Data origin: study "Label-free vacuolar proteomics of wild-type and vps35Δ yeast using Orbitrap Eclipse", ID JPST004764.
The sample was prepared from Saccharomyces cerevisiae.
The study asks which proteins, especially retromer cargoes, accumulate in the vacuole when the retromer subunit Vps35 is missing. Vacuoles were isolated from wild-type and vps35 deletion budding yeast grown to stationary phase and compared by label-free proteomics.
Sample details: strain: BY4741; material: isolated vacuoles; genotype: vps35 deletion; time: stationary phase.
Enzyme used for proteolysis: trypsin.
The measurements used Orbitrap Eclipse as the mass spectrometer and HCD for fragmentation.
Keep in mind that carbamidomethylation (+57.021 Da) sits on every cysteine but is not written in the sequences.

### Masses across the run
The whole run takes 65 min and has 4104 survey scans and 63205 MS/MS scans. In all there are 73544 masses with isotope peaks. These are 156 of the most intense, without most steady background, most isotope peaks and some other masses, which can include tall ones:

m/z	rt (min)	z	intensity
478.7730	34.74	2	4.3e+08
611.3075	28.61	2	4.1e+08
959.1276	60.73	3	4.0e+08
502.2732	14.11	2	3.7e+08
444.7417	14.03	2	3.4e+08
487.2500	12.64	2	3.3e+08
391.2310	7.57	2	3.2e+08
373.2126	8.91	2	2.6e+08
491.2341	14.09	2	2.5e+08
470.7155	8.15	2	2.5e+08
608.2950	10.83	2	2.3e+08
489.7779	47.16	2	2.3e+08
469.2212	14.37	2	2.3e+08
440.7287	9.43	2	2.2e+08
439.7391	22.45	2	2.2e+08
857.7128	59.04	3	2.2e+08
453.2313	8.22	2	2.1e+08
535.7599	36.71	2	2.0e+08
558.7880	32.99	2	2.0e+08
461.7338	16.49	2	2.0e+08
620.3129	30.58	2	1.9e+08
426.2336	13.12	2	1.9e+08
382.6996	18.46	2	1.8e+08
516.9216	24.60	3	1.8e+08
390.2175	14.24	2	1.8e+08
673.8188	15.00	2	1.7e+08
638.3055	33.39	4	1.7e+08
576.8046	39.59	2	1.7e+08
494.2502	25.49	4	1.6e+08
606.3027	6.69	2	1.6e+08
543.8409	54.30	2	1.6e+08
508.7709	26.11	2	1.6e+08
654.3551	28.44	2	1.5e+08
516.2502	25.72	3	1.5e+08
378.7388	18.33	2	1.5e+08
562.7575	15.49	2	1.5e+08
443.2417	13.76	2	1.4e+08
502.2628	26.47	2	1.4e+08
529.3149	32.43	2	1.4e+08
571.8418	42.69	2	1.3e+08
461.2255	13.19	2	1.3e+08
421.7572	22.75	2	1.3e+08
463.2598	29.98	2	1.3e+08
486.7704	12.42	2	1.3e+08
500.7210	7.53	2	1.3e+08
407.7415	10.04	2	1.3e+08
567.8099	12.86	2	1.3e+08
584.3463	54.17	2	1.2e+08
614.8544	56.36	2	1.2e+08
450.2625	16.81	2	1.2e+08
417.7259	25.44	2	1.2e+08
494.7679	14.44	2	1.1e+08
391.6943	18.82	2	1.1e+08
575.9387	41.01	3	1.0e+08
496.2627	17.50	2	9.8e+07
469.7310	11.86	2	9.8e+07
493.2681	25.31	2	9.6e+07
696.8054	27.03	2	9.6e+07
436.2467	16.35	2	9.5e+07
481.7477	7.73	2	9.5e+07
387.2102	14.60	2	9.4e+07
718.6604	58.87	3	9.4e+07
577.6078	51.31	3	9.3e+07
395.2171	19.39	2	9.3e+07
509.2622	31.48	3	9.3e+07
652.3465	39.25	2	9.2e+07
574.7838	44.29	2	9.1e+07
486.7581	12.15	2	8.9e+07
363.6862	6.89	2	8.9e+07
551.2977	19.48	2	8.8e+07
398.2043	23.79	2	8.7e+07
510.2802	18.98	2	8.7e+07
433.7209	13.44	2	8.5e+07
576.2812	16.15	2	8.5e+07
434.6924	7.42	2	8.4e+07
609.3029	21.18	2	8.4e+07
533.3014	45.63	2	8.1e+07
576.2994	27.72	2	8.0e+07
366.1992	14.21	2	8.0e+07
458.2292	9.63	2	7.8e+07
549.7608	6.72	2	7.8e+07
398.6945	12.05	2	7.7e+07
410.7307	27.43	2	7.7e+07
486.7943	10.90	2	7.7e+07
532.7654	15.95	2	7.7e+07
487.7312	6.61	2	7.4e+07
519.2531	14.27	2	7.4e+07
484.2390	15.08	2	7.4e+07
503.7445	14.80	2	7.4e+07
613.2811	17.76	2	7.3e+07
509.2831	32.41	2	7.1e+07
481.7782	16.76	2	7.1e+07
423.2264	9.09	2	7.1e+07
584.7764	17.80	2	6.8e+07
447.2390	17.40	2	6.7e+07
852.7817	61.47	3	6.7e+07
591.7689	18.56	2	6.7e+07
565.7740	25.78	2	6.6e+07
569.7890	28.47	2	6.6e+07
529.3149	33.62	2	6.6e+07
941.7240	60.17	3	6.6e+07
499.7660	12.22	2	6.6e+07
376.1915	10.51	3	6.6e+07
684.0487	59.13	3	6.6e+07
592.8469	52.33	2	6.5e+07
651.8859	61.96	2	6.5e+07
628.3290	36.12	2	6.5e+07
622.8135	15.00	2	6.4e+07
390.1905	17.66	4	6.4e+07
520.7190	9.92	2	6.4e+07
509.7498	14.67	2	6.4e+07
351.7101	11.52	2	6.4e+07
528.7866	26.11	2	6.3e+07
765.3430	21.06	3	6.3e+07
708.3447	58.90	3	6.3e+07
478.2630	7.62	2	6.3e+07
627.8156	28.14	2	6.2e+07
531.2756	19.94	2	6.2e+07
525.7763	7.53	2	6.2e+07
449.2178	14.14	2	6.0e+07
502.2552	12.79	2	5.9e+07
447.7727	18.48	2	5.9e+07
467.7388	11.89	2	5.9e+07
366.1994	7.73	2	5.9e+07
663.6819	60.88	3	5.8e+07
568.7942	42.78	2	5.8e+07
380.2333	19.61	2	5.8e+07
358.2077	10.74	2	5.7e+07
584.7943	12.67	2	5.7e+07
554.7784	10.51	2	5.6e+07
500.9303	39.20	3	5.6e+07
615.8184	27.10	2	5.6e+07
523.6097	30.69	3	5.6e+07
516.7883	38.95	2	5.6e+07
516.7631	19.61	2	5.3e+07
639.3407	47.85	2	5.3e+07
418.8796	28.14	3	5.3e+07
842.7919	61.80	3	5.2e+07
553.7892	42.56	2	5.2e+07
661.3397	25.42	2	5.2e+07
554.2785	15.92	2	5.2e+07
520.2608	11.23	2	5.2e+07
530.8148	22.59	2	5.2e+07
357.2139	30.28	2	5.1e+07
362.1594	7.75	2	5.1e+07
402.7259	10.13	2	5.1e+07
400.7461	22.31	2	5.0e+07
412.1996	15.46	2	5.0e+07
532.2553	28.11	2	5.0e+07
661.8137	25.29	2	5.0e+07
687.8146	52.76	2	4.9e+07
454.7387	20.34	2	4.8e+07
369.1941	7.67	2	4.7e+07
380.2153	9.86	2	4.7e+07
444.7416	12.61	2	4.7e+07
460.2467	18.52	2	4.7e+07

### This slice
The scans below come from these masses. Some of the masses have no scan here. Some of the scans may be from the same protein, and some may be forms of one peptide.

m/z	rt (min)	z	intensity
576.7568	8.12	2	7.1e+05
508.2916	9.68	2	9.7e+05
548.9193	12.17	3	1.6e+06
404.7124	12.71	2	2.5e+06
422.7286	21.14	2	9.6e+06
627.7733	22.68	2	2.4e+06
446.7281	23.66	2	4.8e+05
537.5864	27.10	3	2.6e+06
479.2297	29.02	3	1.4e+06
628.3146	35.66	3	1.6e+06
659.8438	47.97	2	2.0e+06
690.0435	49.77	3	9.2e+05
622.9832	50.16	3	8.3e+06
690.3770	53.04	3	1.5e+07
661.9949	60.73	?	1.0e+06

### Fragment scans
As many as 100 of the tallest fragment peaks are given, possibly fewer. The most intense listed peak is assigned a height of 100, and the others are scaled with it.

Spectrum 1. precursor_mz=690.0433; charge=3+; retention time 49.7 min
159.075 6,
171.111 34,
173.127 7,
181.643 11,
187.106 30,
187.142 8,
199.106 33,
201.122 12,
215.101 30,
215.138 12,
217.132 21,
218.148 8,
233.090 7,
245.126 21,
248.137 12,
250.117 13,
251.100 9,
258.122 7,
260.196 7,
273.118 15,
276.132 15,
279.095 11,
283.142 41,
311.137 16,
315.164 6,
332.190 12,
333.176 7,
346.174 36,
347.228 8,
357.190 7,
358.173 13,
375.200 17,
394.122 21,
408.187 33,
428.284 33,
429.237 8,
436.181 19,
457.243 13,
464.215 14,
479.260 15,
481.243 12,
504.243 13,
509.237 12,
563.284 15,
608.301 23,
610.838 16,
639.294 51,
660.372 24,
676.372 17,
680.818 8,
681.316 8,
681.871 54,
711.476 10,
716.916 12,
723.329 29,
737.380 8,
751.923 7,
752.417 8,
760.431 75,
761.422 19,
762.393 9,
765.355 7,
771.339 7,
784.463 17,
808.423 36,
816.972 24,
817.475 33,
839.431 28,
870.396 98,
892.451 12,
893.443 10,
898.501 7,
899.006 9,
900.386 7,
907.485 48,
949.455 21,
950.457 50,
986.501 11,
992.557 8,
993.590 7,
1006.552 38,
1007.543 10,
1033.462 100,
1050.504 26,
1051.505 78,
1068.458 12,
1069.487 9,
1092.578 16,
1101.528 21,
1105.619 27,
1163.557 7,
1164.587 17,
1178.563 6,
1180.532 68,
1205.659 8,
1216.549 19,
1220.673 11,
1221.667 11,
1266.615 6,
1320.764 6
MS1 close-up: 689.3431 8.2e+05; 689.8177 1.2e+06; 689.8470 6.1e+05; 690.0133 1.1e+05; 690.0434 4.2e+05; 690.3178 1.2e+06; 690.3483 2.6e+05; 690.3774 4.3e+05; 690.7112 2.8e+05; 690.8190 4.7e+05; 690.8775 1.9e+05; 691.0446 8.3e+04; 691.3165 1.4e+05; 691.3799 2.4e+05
Leading candidate: ASNYISIVNNGSHGLLPAIK, 90%
From: Vacuole morphology and inheritance protein 14 (VAC14, Q06708)
Matched peaks: 260.20 = y2+, 428.28 = y4+, 711.48 = y7+, 1220.67 = y12+, 610.84 = y12++, 660.37 = y13++, 716.92 = y14++, 760.43 = y15++, 816.97 = y16++, 898.50 = y17++, 159.08 = b2+, 273.12 = b3+, 436.18 = b4+, 751.92 = y15-NH3++, 245.13 = a3+, 408.19 = a4+, 817.48 = y16++ iso1, 899.01 = y17++ iso1, 1221.67 = y12+ iso1
Probable second peptide in the scan: TPFYFDEFNAK (2+), giving 199.11 = b2+, 218.15 = y2+, 332.19 = y3+, 346.17 = b3+, 479.26 = y4+, 509.24 = b4+, 608.30 = y5+, 723.33 = y6+, 870.40 = y7+, 1033.46 = y8+, 1180.53 = y9+

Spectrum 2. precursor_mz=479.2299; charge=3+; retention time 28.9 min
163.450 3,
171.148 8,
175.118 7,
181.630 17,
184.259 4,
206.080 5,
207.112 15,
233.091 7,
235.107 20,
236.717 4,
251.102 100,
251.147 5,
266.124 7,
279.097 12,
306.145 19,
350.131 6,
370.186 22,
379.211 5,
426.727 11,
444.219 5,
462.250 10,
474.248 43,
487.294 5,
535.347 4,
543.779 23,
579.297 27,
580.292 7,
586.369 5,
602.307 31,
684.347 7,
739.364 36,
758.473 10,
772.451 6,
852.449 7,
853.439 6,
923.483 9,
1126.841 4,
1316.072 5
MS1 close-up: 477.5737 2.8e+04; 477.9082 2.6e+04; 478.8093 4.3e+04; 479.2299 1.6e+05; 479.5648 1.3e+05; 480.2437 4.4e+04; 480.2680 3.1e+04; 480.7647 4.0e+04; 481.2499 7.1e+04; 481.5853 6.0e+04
Leading candidate: DYAYALHQPMAR, 99%
From: Vacuole morphology and inheritance protein 14 (VAC14, Q06708)
Matched peaks: 175.12 = y1+, 474.25 = y4+, 602.31 = y5+, 739.36 = y6+, 370.19 = y6++, 852.45 = y7+, 426.73 = y7++, 923.48 = y8+, 462.25 = y8++, 543.78 = y9++, 579.30 = y10++, 279.10 = b2+, 350.13 = b3+, 251.10 = a2+, 207.11 = int(YA-CO), 235.11 = int(YA), 251.15 = int(LH), 266.12 = int(HQ), 306.15 = int(AYA), 379.21 = int(LHQ)

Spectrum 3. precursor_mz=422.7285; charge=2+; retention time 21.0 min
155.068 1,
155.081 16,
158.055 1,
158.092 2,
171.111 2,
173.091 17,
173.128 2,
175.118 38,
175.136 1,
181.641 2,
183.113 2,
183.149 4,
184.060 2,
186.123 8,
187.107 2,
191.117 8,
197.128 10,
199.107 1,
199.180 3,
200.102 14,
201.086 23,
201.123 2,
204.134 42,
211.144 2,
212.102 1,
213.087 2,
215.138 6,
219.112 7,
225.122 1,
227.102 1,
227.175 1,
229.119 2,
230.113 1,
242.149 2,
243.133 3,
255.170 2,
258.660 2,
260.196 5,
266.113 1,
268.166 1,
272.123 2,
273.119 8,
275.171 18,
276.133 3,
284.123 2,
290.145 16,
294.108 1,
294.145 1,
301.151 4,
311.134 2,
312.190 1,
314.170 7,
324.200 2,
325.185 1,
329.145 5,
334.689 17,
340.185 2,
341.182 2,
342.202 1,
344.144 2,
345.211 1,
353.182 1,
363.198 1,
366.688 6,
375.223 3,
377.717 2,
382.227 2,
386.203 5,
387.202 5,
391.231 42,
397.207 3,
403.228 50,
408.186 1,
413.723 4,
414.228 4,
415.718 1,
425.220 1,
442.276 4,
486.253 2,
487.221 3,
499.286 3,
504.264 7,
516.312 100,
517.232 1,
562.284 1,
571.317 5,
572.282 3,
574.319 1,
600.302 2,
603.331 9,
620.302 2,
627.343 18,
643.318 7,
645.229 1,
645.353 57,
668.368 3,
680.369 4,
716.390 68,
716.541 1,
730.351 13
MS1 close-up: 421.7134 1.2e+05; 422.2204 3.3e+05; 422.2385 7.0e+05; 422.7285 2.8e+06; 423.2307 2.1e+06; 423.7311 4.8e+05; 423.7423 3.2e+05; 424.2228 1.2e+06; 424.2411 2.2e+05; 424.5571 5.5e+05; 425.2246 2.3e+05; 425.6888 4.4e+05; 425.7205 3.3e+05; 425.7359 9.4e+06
Leading candidate: GAAELLDR, 99%
From: Vacuole morphology and inheritance protein 14 (VAC14, Q06708)
Matched peaks: 175.12 = y1+, 290.15 = y2+, 403.23 = y3+, 516.31 = y4+, 258.66 = y4++, 645.35 = y5+, 716.39 = y6+, 200.10 = b3+, 329.15 = b4+, 158.09 = y1-NH3+, 273.12 = y2-NH3+, 386.20 = y3-NH3+, 499.29 = y4-NH3+, 627.34 = y5-H2O+, 311.13 = b4-H2O+, 301.15 = a4+, 413.72 = prec-H2O++, 173.09 = int(AE-CO), 199.18 = int(LL-CO), 201.09 = int(AE), 201.12 = int(LD-CO), 215.14 = int(EL-CO), 225.12 = int(EL-H2O), 227.18 = int(LL), 229.12 = int(LD), 243.13 = int(EL), 272.12 = int(AAE), 314.17 = int(AEL), 342.20 = int(LLD), 414.23 = prec-H2O++ iso1

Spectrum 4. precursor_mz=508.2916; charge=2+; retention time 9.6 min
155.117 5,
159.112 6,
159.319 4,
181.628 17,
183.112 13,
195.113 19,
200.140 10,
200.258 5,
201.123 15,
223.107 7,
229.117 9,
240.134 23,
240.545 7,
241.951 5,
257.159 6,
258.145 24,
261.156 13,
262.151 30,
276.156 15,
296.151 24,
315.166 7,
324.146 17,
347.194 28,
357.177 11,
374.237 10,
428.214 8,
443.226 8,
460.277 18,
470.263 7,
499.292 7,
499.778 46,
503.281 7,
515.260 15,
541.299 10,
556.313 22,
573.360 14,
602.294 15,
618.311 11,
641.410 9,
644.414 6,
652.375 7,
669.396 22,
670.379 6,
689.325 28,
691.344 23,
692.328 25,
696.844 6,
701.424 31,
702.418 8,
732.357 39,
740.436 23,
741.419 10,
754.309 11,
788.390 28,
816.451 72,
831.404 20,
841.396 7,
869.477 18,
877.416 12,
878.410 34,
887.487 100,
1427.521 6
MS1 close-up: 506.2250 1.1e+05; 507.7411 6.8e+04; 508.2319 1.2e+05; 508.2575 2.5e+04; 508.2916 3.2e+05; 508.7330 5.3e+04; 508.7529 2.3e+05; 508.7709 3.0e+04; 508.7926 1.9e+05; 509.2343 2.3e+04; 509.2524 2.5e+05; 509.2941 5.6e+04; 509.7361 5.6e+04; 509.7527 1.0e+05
Leading candidate: KADGALIAEK, 99%
From: Vacuole morphology and inheritance protein 14 (VAC14, Q06708)
Matched peaks: 276.16 = y2+, 347.19 = y3+, 460.28 = y4+, 573.36 = y5+, 701.42 = y7+, 816.45 = y8+, 887.49 = y9+, 200.14 = b2+, 315.17 = b3+, 443.23 = b5+, 556.31 = b6+, 669.40 = b7+, 740.44 = b8+, 869.48 = b9+, 258.15 = y2-H2O+, 183.11 = b2-NH3+, 652.38 = b7-NH3+, 499.29 = prec-H2O++, 499.78 = prec-NH3++, 357.18 = int(DGAL)

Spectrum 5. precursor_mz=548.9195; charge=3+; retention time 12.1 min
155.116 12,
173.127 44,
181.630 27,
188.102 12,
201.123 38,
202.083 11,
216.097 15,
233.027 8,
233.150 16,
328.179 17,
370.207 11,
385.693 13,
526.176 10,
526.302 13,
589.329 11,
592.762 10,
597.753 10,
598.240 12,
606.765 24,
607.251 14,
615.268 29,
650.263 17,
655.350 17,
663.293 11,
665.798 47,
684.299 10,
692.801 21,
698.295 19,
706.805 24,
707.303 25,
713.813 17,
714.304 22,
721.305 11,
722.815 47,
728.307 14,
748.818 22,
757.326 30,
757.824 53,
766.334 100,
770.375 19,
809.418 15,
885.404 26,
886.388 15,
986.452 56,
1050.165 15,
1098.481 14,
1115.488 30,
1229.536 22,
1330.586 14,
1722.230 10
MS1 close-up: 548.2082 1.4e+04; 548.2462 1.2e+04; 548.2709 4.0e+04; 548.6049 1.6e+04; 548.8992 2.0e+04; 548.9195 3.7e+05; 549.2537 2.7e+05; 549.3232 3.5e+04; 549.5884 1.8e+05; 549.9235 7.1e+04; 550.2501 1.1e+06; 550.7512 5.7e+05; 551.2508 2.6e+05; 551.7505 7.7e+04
Leading candidate: LSNTNETDDERHLT, 99%
From: Vacuole morphology and inheritance protein 14 (VAC14, Q06708)
Matched peaks: 233.15 = y2+, 370.21 = y3+, 655.35 = y5+, 328.18 = y5++, 770.38 = y6+, 385.69 = y6++, 885.40 = y7+, 986.45 = y8+, 1115.49 = y9+, 1229.54 = y10+, 615.27 = y10++, 1330.59 = y11+, 665.80 = y11++, 722.82 = y12++, 766.33 = y13++, 201.12 = b2+, 706.81 = b12++, 606.77 = y10-NH3++, 713.81 = y12-H2O++, 714.30 = y12-NH3++, 757.33 = y13-H2O++, 757.82 = y13-NH3++, 698.30 = b12-NH3++, 173.13 = a2+, 188.10 = int(NT-CO), 202.08 = int(SN), 216.10 = int(NT), 707.30 = b12++ iso1

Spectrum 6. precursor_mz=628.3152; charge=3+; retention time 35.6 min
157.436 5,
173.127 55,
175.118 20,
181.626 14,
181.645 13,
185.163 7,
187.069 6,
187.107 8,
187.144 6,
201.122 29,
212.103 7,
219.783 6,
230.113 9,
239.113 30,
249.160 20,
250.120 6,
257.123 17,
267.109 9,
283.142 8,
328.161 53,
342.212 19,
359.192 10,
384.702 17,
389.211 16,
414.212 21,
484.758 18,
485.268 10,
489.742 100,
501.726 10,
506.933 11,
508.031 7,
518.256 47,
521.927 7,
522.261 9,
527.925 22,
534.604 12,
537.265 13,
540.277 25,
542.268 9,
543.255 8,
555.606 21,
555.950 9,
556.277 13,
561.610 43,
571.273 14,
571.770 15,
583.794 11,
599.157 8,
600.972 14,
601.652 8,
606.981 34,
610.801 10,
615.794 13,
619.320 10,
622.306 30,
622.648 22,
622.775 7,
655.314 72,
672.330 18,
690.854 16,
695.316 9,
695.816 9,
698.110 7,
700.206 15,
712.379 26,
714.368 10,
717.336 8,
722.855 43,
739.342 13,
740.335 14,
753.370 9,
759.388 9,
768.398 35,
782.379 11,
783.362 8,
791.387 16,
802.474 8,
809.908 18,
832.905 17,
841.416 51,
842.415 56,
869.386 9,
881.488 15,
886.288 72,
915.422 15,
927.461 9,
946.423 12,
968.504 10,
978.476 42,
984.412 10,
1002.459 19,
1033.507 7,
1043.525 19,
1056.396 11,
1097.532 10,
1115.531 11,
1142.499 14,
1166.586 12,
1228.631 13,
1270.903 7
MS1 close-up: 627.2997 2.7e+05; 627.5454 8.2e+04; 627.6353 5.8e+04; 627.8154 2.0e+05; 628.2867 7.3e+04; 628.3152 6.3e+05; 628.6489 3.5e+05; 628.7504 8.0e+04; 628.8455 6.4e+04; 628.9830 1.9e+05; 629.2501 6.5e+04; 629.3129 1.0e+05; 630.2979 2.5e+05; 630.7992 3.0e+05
Leading candidate: TVTHTLM[Oxidation]DSLLHEVDR, 99%
From: Vacuole morphology and inheritance protein 14 (VAC14, Q06708)
Matched peaks: 175.12 = y1+, 389.21 = y3+, 518.26 = y4+, 655.31 = y5+, 328.16 = y5++, 768.40 = y6+, 384.70 = y6++, 881.49 = y7+, 968.50 = y8+, 484.76 = y8++, 542.27 = y9++, 615.79 = y10++, 672.33 = y11++, 722.86 = y12++, 791.39 = y13++, 527.93 = y13+++, 561.61 = y14+++, 201.12 = b2+, 540.28 = b5+, 915.42 = b8+, 1002.46 = b9+, 501.73 = b9++, 1115.53 = b10+, 1228.63 = b11+, 583.79 = y10-CH4SO++, 690.85 = y12-CH4SO++, 759.39 = y13-CH4SO++, 832.91 = y14-H2O++, 522.26 = b5-H2O+, 782.38 = b7-H2O+, 1097.53 = b10-H2O+, 173.13 = a2+, 606.98 = prec-CH4SO+++, 622.31 = prec-H2O+++, 622.65 = prec-NH3+++

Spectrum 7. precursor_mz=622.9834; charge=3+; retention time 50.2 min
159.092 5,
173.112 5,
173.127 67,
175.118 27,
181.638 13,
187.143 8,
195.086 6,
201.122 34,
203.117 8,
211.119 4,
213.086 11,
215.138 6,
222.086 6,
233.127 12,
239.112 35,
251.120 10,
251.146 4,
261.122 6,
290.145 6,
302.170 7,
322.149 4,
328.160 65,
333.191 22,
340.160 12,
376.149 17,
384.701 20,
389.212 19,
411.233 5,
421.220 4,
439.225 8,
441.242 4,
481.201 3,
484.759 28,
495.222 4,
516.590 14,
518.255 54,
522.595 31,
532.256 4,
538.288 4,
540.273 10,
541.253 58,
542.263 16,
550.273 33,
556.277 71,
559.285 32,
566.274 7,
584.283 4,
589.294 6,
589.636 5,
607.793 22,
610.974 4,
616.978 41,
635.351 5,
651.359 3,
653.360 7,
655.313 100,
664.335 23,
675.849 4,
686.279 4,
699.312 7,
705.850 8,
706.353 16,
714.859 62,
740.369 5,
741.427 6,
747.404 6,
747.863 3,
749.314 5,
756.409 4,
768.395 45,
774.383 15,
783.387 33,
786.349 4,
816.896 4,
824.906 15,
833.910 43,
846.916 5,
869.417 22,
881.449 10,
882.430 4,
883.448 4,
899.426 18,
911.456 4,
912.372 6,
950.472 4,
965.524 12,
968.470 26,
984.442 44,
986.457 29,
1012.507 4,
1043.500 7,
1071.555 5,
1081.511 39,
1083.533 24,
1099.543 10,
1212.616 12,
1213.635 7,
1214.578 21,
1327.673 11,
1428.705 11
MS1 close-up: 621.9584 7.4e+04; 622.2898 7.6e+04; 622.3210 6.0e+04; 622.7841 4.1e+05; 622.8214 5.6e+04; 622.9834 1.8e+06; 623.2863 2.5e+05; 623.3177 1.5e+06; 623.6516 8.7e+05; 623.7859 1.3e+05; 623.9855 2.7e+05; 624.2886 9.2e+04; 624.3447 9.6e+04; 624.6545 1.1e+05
Against scan 6, the neutral mass is about 16.00 Da lighter. The peaks in common include scan 6's y1+, y3+, y4+, y5+, y5++, y6+, y6++ and y8++. Shifted by that mass, divided by the ion's charge: scan 6's b8+ to 899.43, b9+ to 986.46, b10+ to 1099.54, b11+ to 1212.62, y10++ to 607.79.
Leading candidate: TVTHTLMDSLLHEVDR, 99%
From: Vacuole morphology and inheritance protein 14 (VAC14, Q06708)
Matched peaks: 175.12 = y1+, 290.15 = y2+, 389.21 = y3+, 518.26 = y4+, 655.31 = y5+, 328.16 = y5++, 768.40 = y6+, 384.70 = y6++, 441.24 = y7++, 484.76 = y8++, 1083.53 = y9+, 1214.58 = y10+, 607.79 = y10++, 1327.67 = y11+, 664.34 = y11++, 1428.71 = y12+, 714.86 = y12++, 783.39 = y13++, 522.60 = y13+++, 833.91 = y14++, 556.28 = y14+++, 883.45 = y15++, 589.29 = y15+++, 201.12 = b2+, 302.17 = b3+, 439.23 = b4+, 540.27 = b5+, 653.36 = b6+, 899.43 = b8+, 986.46 = b9+, 1099.54 = b10+, 550.27 = b10++, 1212.62 = b11+, 846.92 = b15++, 251.12 = y4-NH3++, 705.85 = y12-H2O++, 774.38 = y13-H2O++, 824.91 = y14-H2O++, 421.22 = b4-H2O+, 635.35 = b6-H2O+, 173.13 = a2+, 411.23 = a4+, 616.98 = prec-H2O+++, 187.14 = int(TL-CO), 211.12 = int(TH-CO), 215.14 = int(TL), 239.11 = int(TH), 322.15 = int(THT-H2O), 340.16 = int(THT), 481.20 = int(HEVD)

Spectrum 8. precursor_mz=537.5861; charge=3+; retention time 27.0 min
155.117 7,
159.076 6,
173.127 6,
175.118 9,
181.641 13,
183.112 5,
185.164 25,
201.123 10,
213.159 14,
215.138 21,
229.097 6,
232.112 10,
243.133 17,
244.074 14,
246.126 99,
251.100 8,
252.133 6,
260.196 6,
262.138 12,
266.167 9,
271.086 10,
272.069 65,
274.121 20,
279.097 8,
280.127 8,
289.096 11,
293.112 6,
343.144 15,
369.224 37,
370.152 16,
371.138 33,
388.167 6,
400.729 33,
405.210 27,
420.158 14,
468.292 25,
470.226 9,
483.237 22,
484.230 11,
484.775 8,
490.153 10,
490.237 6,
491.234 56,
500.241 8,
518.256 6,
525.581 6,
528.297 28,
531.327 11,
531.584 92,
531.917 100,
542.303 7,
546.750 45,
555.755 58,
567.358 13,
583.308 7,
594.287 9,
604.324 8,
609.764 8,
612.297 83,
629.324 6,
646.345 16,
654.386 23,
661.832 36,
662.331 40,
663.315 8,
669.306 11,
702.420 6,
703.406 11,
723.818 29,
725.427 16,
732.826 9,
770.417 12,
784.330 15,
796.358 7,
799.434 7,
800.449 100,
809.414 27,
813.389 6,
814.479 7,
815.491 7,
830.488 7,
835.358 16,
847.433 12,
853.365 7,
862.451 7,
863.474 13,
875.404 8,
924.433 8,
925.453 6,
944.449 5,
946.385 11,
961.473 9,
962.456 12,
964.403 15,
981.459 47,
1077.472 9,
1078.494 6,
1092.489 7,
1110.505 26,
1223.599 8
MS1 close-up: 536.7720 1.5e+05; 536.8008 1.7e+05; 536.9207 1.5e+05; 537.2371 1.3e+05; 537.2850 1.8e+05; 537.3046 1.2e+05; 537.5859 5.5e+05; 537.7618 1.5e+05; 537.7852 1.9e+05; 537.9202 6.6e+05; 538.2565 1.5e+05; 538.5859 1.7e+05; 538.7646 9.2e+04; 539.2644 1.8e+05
Leading candidate: QCVLEGDYDRIDK, 99%
From: Vacuole morphology and inheritance protein 14 (VAC14, Q06708)
Matched peaks: 262.14 = y2+, 531.33 = y4+, 266.17 = y4++, 646.35 = y5+, 809.41 = y6+, 405.21 = y6++, 924.43 = y7+, 981.46 = y8+, 491.23 = y8++, 1110.51 = y9+, 555.76 = y9++, 1223.60 = y10+, 612.30 = y10++, 661.83 = y11++, 289.10 = b2+, 388.17 = b3+, 732.83 = b12++, 629.32 = y5-NH3+, 1092.49 = y9-H2O+, 546.75 = y9-H2O++, 271.09 = b2-H2O+, 272.07 = b2-NH3+, 370.15 = b3-H2O+, 371.14 = b3-NH3+, 483.24 = b4-H2O+, 484.23 = b4-NH3+, 669.31 = b6-H2O+, 784.33 = b7-H2O+, 609.76 = b10-H2O++, 723.82 = b12-H2O++, 531.58 = prec-H2O+++, 531.92 = prec-NH3+++, 185.16 = int(VL-CO), 213.16 = int(VL), 215.14 = int(LE-CO), 243.13 = int(LE), 251.10 = int(DY-CO), 279.10 = int(DY), 500.24 = int(DRID), 662.33 = y11++ iso1

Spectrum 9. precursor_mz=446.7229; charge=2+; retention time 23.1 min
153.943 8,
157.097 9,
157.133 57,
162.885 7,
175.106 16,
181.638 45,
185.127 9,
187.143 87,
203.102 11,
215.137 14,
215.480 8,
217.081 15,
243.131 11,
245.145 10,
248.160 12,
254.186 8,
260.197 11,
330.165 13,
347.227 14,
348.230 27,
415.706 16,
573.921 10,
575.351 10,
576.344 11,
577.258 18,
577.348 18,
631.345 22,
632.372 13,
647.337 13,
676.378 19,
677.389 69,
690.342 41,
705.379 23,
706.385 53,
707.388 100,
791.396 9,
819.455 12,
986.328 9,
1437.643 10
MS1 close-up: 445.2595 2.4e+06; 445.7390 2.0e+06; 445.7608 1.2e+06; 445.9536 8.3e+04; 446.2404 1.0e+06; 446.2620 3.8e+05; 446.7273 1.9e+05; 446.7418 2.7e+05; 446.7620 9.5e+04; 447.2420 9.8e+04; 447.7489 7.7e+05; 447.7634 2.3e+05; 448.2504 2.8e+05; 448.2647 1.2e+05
Leading candidate: TDNFVIPS, 60%; alternatively TTLEWDK, 15%
Another sequence also explains some of the peaks.
From: DNA repair protein RAD34 (RAD34, Q06665), if the peptide is right
Matched peaks, taking the likeliest candidate: 203.10 = y2+, 791.40 = y7+, 217.08 = b2+, 577.26 = b5+, 690.34 = b6+

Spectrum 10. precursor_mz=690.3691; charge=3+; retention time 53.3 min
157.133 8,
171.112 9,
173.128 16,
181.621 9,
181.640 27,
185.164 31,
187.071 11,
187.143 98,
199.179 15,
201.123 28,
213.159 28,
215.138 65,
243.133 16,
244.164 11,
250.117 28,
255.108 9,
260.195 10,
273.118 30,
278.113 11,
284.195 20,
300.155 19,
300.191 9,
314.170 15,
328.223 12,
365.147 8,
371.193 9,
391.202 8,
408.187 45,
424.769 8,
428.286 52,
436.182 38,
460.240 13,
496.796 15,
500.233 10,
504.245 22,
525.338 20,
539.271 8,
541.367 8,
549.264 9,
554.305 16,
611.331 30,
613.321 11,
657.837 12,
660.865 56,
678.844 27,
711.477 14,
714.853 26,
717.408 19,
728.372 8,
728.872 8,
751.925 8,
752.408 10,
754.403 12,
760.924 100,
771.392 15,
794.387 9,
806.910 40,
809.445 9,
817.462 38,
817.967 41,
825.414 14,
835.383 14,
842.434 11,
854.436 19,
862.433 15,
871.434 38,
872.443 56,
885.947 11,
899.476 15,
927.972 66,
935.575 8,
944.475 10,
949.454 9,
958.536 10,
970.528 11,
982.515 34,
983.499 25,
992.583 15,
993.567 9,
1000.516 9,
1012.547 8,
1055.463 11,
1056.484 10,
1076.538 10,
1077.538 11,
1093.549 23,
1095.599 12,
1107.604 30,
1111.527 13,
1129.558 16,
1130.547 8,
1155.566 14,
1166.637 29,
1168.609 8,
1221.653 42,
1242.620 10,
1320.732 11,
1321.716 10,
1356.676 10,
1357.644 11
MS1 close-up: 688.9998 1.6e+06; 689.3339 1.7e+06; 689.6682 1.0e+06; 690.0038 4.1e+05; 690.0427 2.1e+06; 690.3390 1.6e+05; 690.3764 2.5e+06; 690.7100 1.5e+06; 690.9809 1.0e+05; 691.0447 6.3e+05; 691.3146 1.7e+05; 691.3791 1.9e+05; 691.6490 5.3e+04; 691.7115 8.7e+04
Relative to scan 1, the neutral mass is about 0.98 Da heavier. Recurring here: that scan's b3+, b4+, y2+, y4+ and y7+. Shifted by that mass, divided by the ion's charge: that scan's y12+ to 1221.65, y12++ to 611.33, y13++ to 660.87, y14++ to 717.41, y15++ to 760.92.
Leading candidate: ASNYISIVNN[Deamidated]GSHGLLPAIK, 99%
From: Vacuole morphology and inheritance protein 14 (VAC14, Q06708)
Matched peaks: 260.20 = y2+, 428.29 = y4+, 541.37 = y5+, 711.48 = y7+, 424.77 = y8++, 935.58 = y9+, 992.58 = y10+, 496.80 = y10++, 1107.60 = y11+, 554.31 = y11++, 1221.65 = y12+, 611.33 = y12++, 1320.73 = y13+, 660.87 = y13++, 717.41 = y14++, 760.92 = y15++, 817.46 = y16++, 273.12 = b3+, 436.18 = b4+, 549.26 = b5+, 751.93 = y15-H2O++, 752.41 = y15-NH3++, 255.11 = b3-H2O+, 944.48 = b9-H2O+, 408.19 = a4+, 284.20 = int(GLL), 300.19 = int(SIV), 365.15 = int(SNY), 817.97 = y16++ iso1

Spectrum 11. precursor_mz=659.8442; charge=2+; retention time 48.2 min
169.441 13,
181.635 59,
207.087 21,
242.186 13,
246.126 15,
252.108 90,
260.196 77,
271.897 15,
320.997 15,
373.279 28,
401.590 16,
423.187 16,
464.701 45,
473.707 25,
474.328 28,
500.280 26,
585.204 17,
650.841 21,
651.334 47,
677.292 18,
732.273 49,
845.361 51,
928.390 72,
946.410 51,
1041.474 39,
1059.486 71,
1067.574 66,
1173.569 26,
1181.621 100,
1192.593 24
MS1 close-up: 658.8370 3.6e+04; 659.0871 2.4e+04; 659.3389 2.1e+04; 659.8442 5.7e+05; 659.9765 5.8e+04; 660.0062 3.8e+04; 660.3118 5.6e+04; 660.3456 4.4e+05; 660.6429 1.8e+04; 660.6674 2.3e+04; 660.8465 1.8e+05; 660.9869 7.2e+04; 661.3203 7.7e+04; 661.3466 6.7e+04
Leading candidate: HNDSMFLTLLK, 99%
From: Vacuole morphology and inheritance protein 14 (VAC14, Q06708)
Matched peaks: 260.20 = y2+, 373.28 = y3+, 474.33 = y4+, 1067.57 = y9+, 1181.62 = y10+, 252.11 = b2+, 585.20 = b5+, 732.27 = b6+, 845.36 = b7+, 423.19 = b7++, 946.41 = b8+, 473.71 = b8++, 1059.49 = b9+, 242.19 = y2-H2O+, 928.39 = b8-H2O+, 464.70 = b8-H2O++, 1041.47 = b9-H2O+, 650.84 = prec-H2O++, 651.33 = prec-NH3++

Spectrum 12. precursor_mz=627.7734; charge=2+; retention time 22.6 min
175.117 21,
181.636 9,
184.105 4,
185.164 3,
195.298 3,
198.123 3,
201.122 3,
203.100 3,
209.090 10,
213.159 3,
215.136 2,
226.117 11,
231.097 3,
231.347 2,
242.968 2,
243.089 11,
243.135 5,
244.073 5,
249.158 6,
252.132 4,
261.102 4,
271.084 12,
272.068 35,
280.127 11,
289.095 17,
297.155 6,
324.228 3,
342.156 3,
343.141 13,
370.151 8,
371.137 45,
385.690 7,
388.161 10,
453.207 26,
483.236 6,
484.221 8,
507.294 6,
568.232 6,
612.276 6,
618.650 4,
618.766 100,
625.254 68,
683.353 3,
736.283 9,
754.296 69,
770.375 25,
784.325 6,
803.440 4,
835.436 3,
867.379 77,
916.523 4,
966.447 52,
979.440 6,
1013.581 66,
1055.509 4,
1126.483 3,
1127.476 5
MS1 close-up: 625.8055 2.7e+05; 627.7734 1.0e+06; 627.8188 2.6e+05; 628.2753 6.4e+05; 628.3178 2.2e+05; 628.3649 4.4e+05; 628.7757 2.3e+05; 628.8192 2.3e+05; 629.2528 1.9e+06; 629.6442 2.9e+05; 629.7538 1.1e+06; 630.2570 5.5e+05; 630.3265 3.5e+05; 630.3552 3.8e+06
Against scan 8, this peptide measures about 356.20 Da lighter. The peaks in common include that scan's b2+ and b3+. Shifted by that mass: that scan's y4+ to 175.12 (y1+ here), y6+ to 453.21 (y3+ here), y7+ to 568.23 (y4+ here), y8+ to 625.25 (y5+ here), y9+ to 754.30 (y6+ here).
Leading candidate: QCVLEGDYDR, 99%
From: Vacuole morphology and inheritance protein 14 (VAC14, Q06708)
Matched peaks: 175.12 = y1+, 453.21 = y3+, 568.23 = y4+, 625.25 = y5+, 754.30 = y6+, 867.38 = y7+, 966.45 = y8+, 1126.48 = y9+, 289.10 = b2+, 388.16 = b3+, 736.28 = y6-H2O+, 271.08 = b2-H2O+, 272.07 = b2-NH3+, 370.15 = b3-H2O+, 371.14 = b3-NH3+, 483.24 = b4-H2O+, 484.22 = b4-NH3+, 612.28 = b5-H2O+, 784.33 = b7-H2O+, 261.10 = a2+, 618.77 = prec-H2O++, 185.16 = int(VL-CO), 213.16 = int(VL), 215.14 = int(LE-CO), 243.14 = int(LE)

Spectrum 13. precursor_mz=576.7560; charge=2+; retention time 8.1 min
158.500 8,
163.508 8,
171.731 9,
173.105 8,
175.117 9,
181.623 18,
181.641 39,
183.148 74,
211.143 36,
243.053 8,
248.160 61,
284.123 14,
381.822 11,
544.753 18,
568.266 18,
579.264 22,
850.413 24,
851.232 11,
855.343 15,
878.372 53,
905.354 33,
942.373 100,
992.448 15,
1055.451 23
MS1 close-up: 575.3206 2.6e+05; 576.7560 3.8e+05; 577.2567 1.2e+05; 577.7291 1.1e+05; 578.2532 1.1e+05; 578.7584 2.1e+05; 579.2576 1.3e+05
Leading candidate: PLSM[Oxidation]ETDDTK, 99%
From: Vacuole morphology and inheritance protein 14 (VAC14, Q06708)
Matched peaks: 248.16 = y2+, 579.26 = y5+, 855.34 = y7+, 942.37 = y8+, 1055.45 = y9+, 211.14 = b2+, 905.35 = b8+, 878.37 = y8-CH4SO+, 183.15 = a2+

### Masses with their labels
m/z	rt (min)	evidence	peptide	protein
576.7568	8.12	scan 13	PLSM[Oxidation]ETDDTK	VAC14
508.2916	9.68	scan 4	KADGALIAEK	VAC14
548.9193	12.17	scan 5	LSNTNETDDERHLT	VAC14
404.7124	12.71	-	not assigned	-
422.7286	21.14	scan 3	GAAELLDR	VAC14
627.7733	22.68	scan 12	QCVLEGDYDR	VAC14
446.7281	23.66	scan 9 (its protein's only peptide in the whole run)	TDNFVIPS (uncertain)	RAD34, if the peptide is right (rests on one peptide)
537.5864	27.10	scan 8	QCVLEGDYDRIDK	VAC14
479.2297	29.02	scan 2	DYAYALHQPMAR	VAC14
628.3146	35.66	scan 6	TVTHTLM[Oxidation]DSLLHEVDR	VAC14
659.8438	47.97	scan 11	HNDSMFLTLLK	VAC14
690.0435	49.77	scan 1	ASNYISIVNNGSHGLLPAIK	VAC14
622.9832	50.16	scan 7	TVTHTLMDSLLHEVDR	VAC14
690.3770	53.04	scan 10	ASNYISIVNN[Deamidated]GSHGLLPAIK	VAC14
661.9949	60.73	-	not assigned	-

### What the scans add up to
- Scans 1, 2, 3, 4, 5, 6, 7, 8, 10, 11, 12 and 13: 10 peptides of Vacuole morphology and inheritance protein 14 (VAC14, Q06708). These scans cover residues 30-42, 50-61, 145-152, 162-181, 265-280, 312-321, 335-358 and 518-528 of its 880 residues.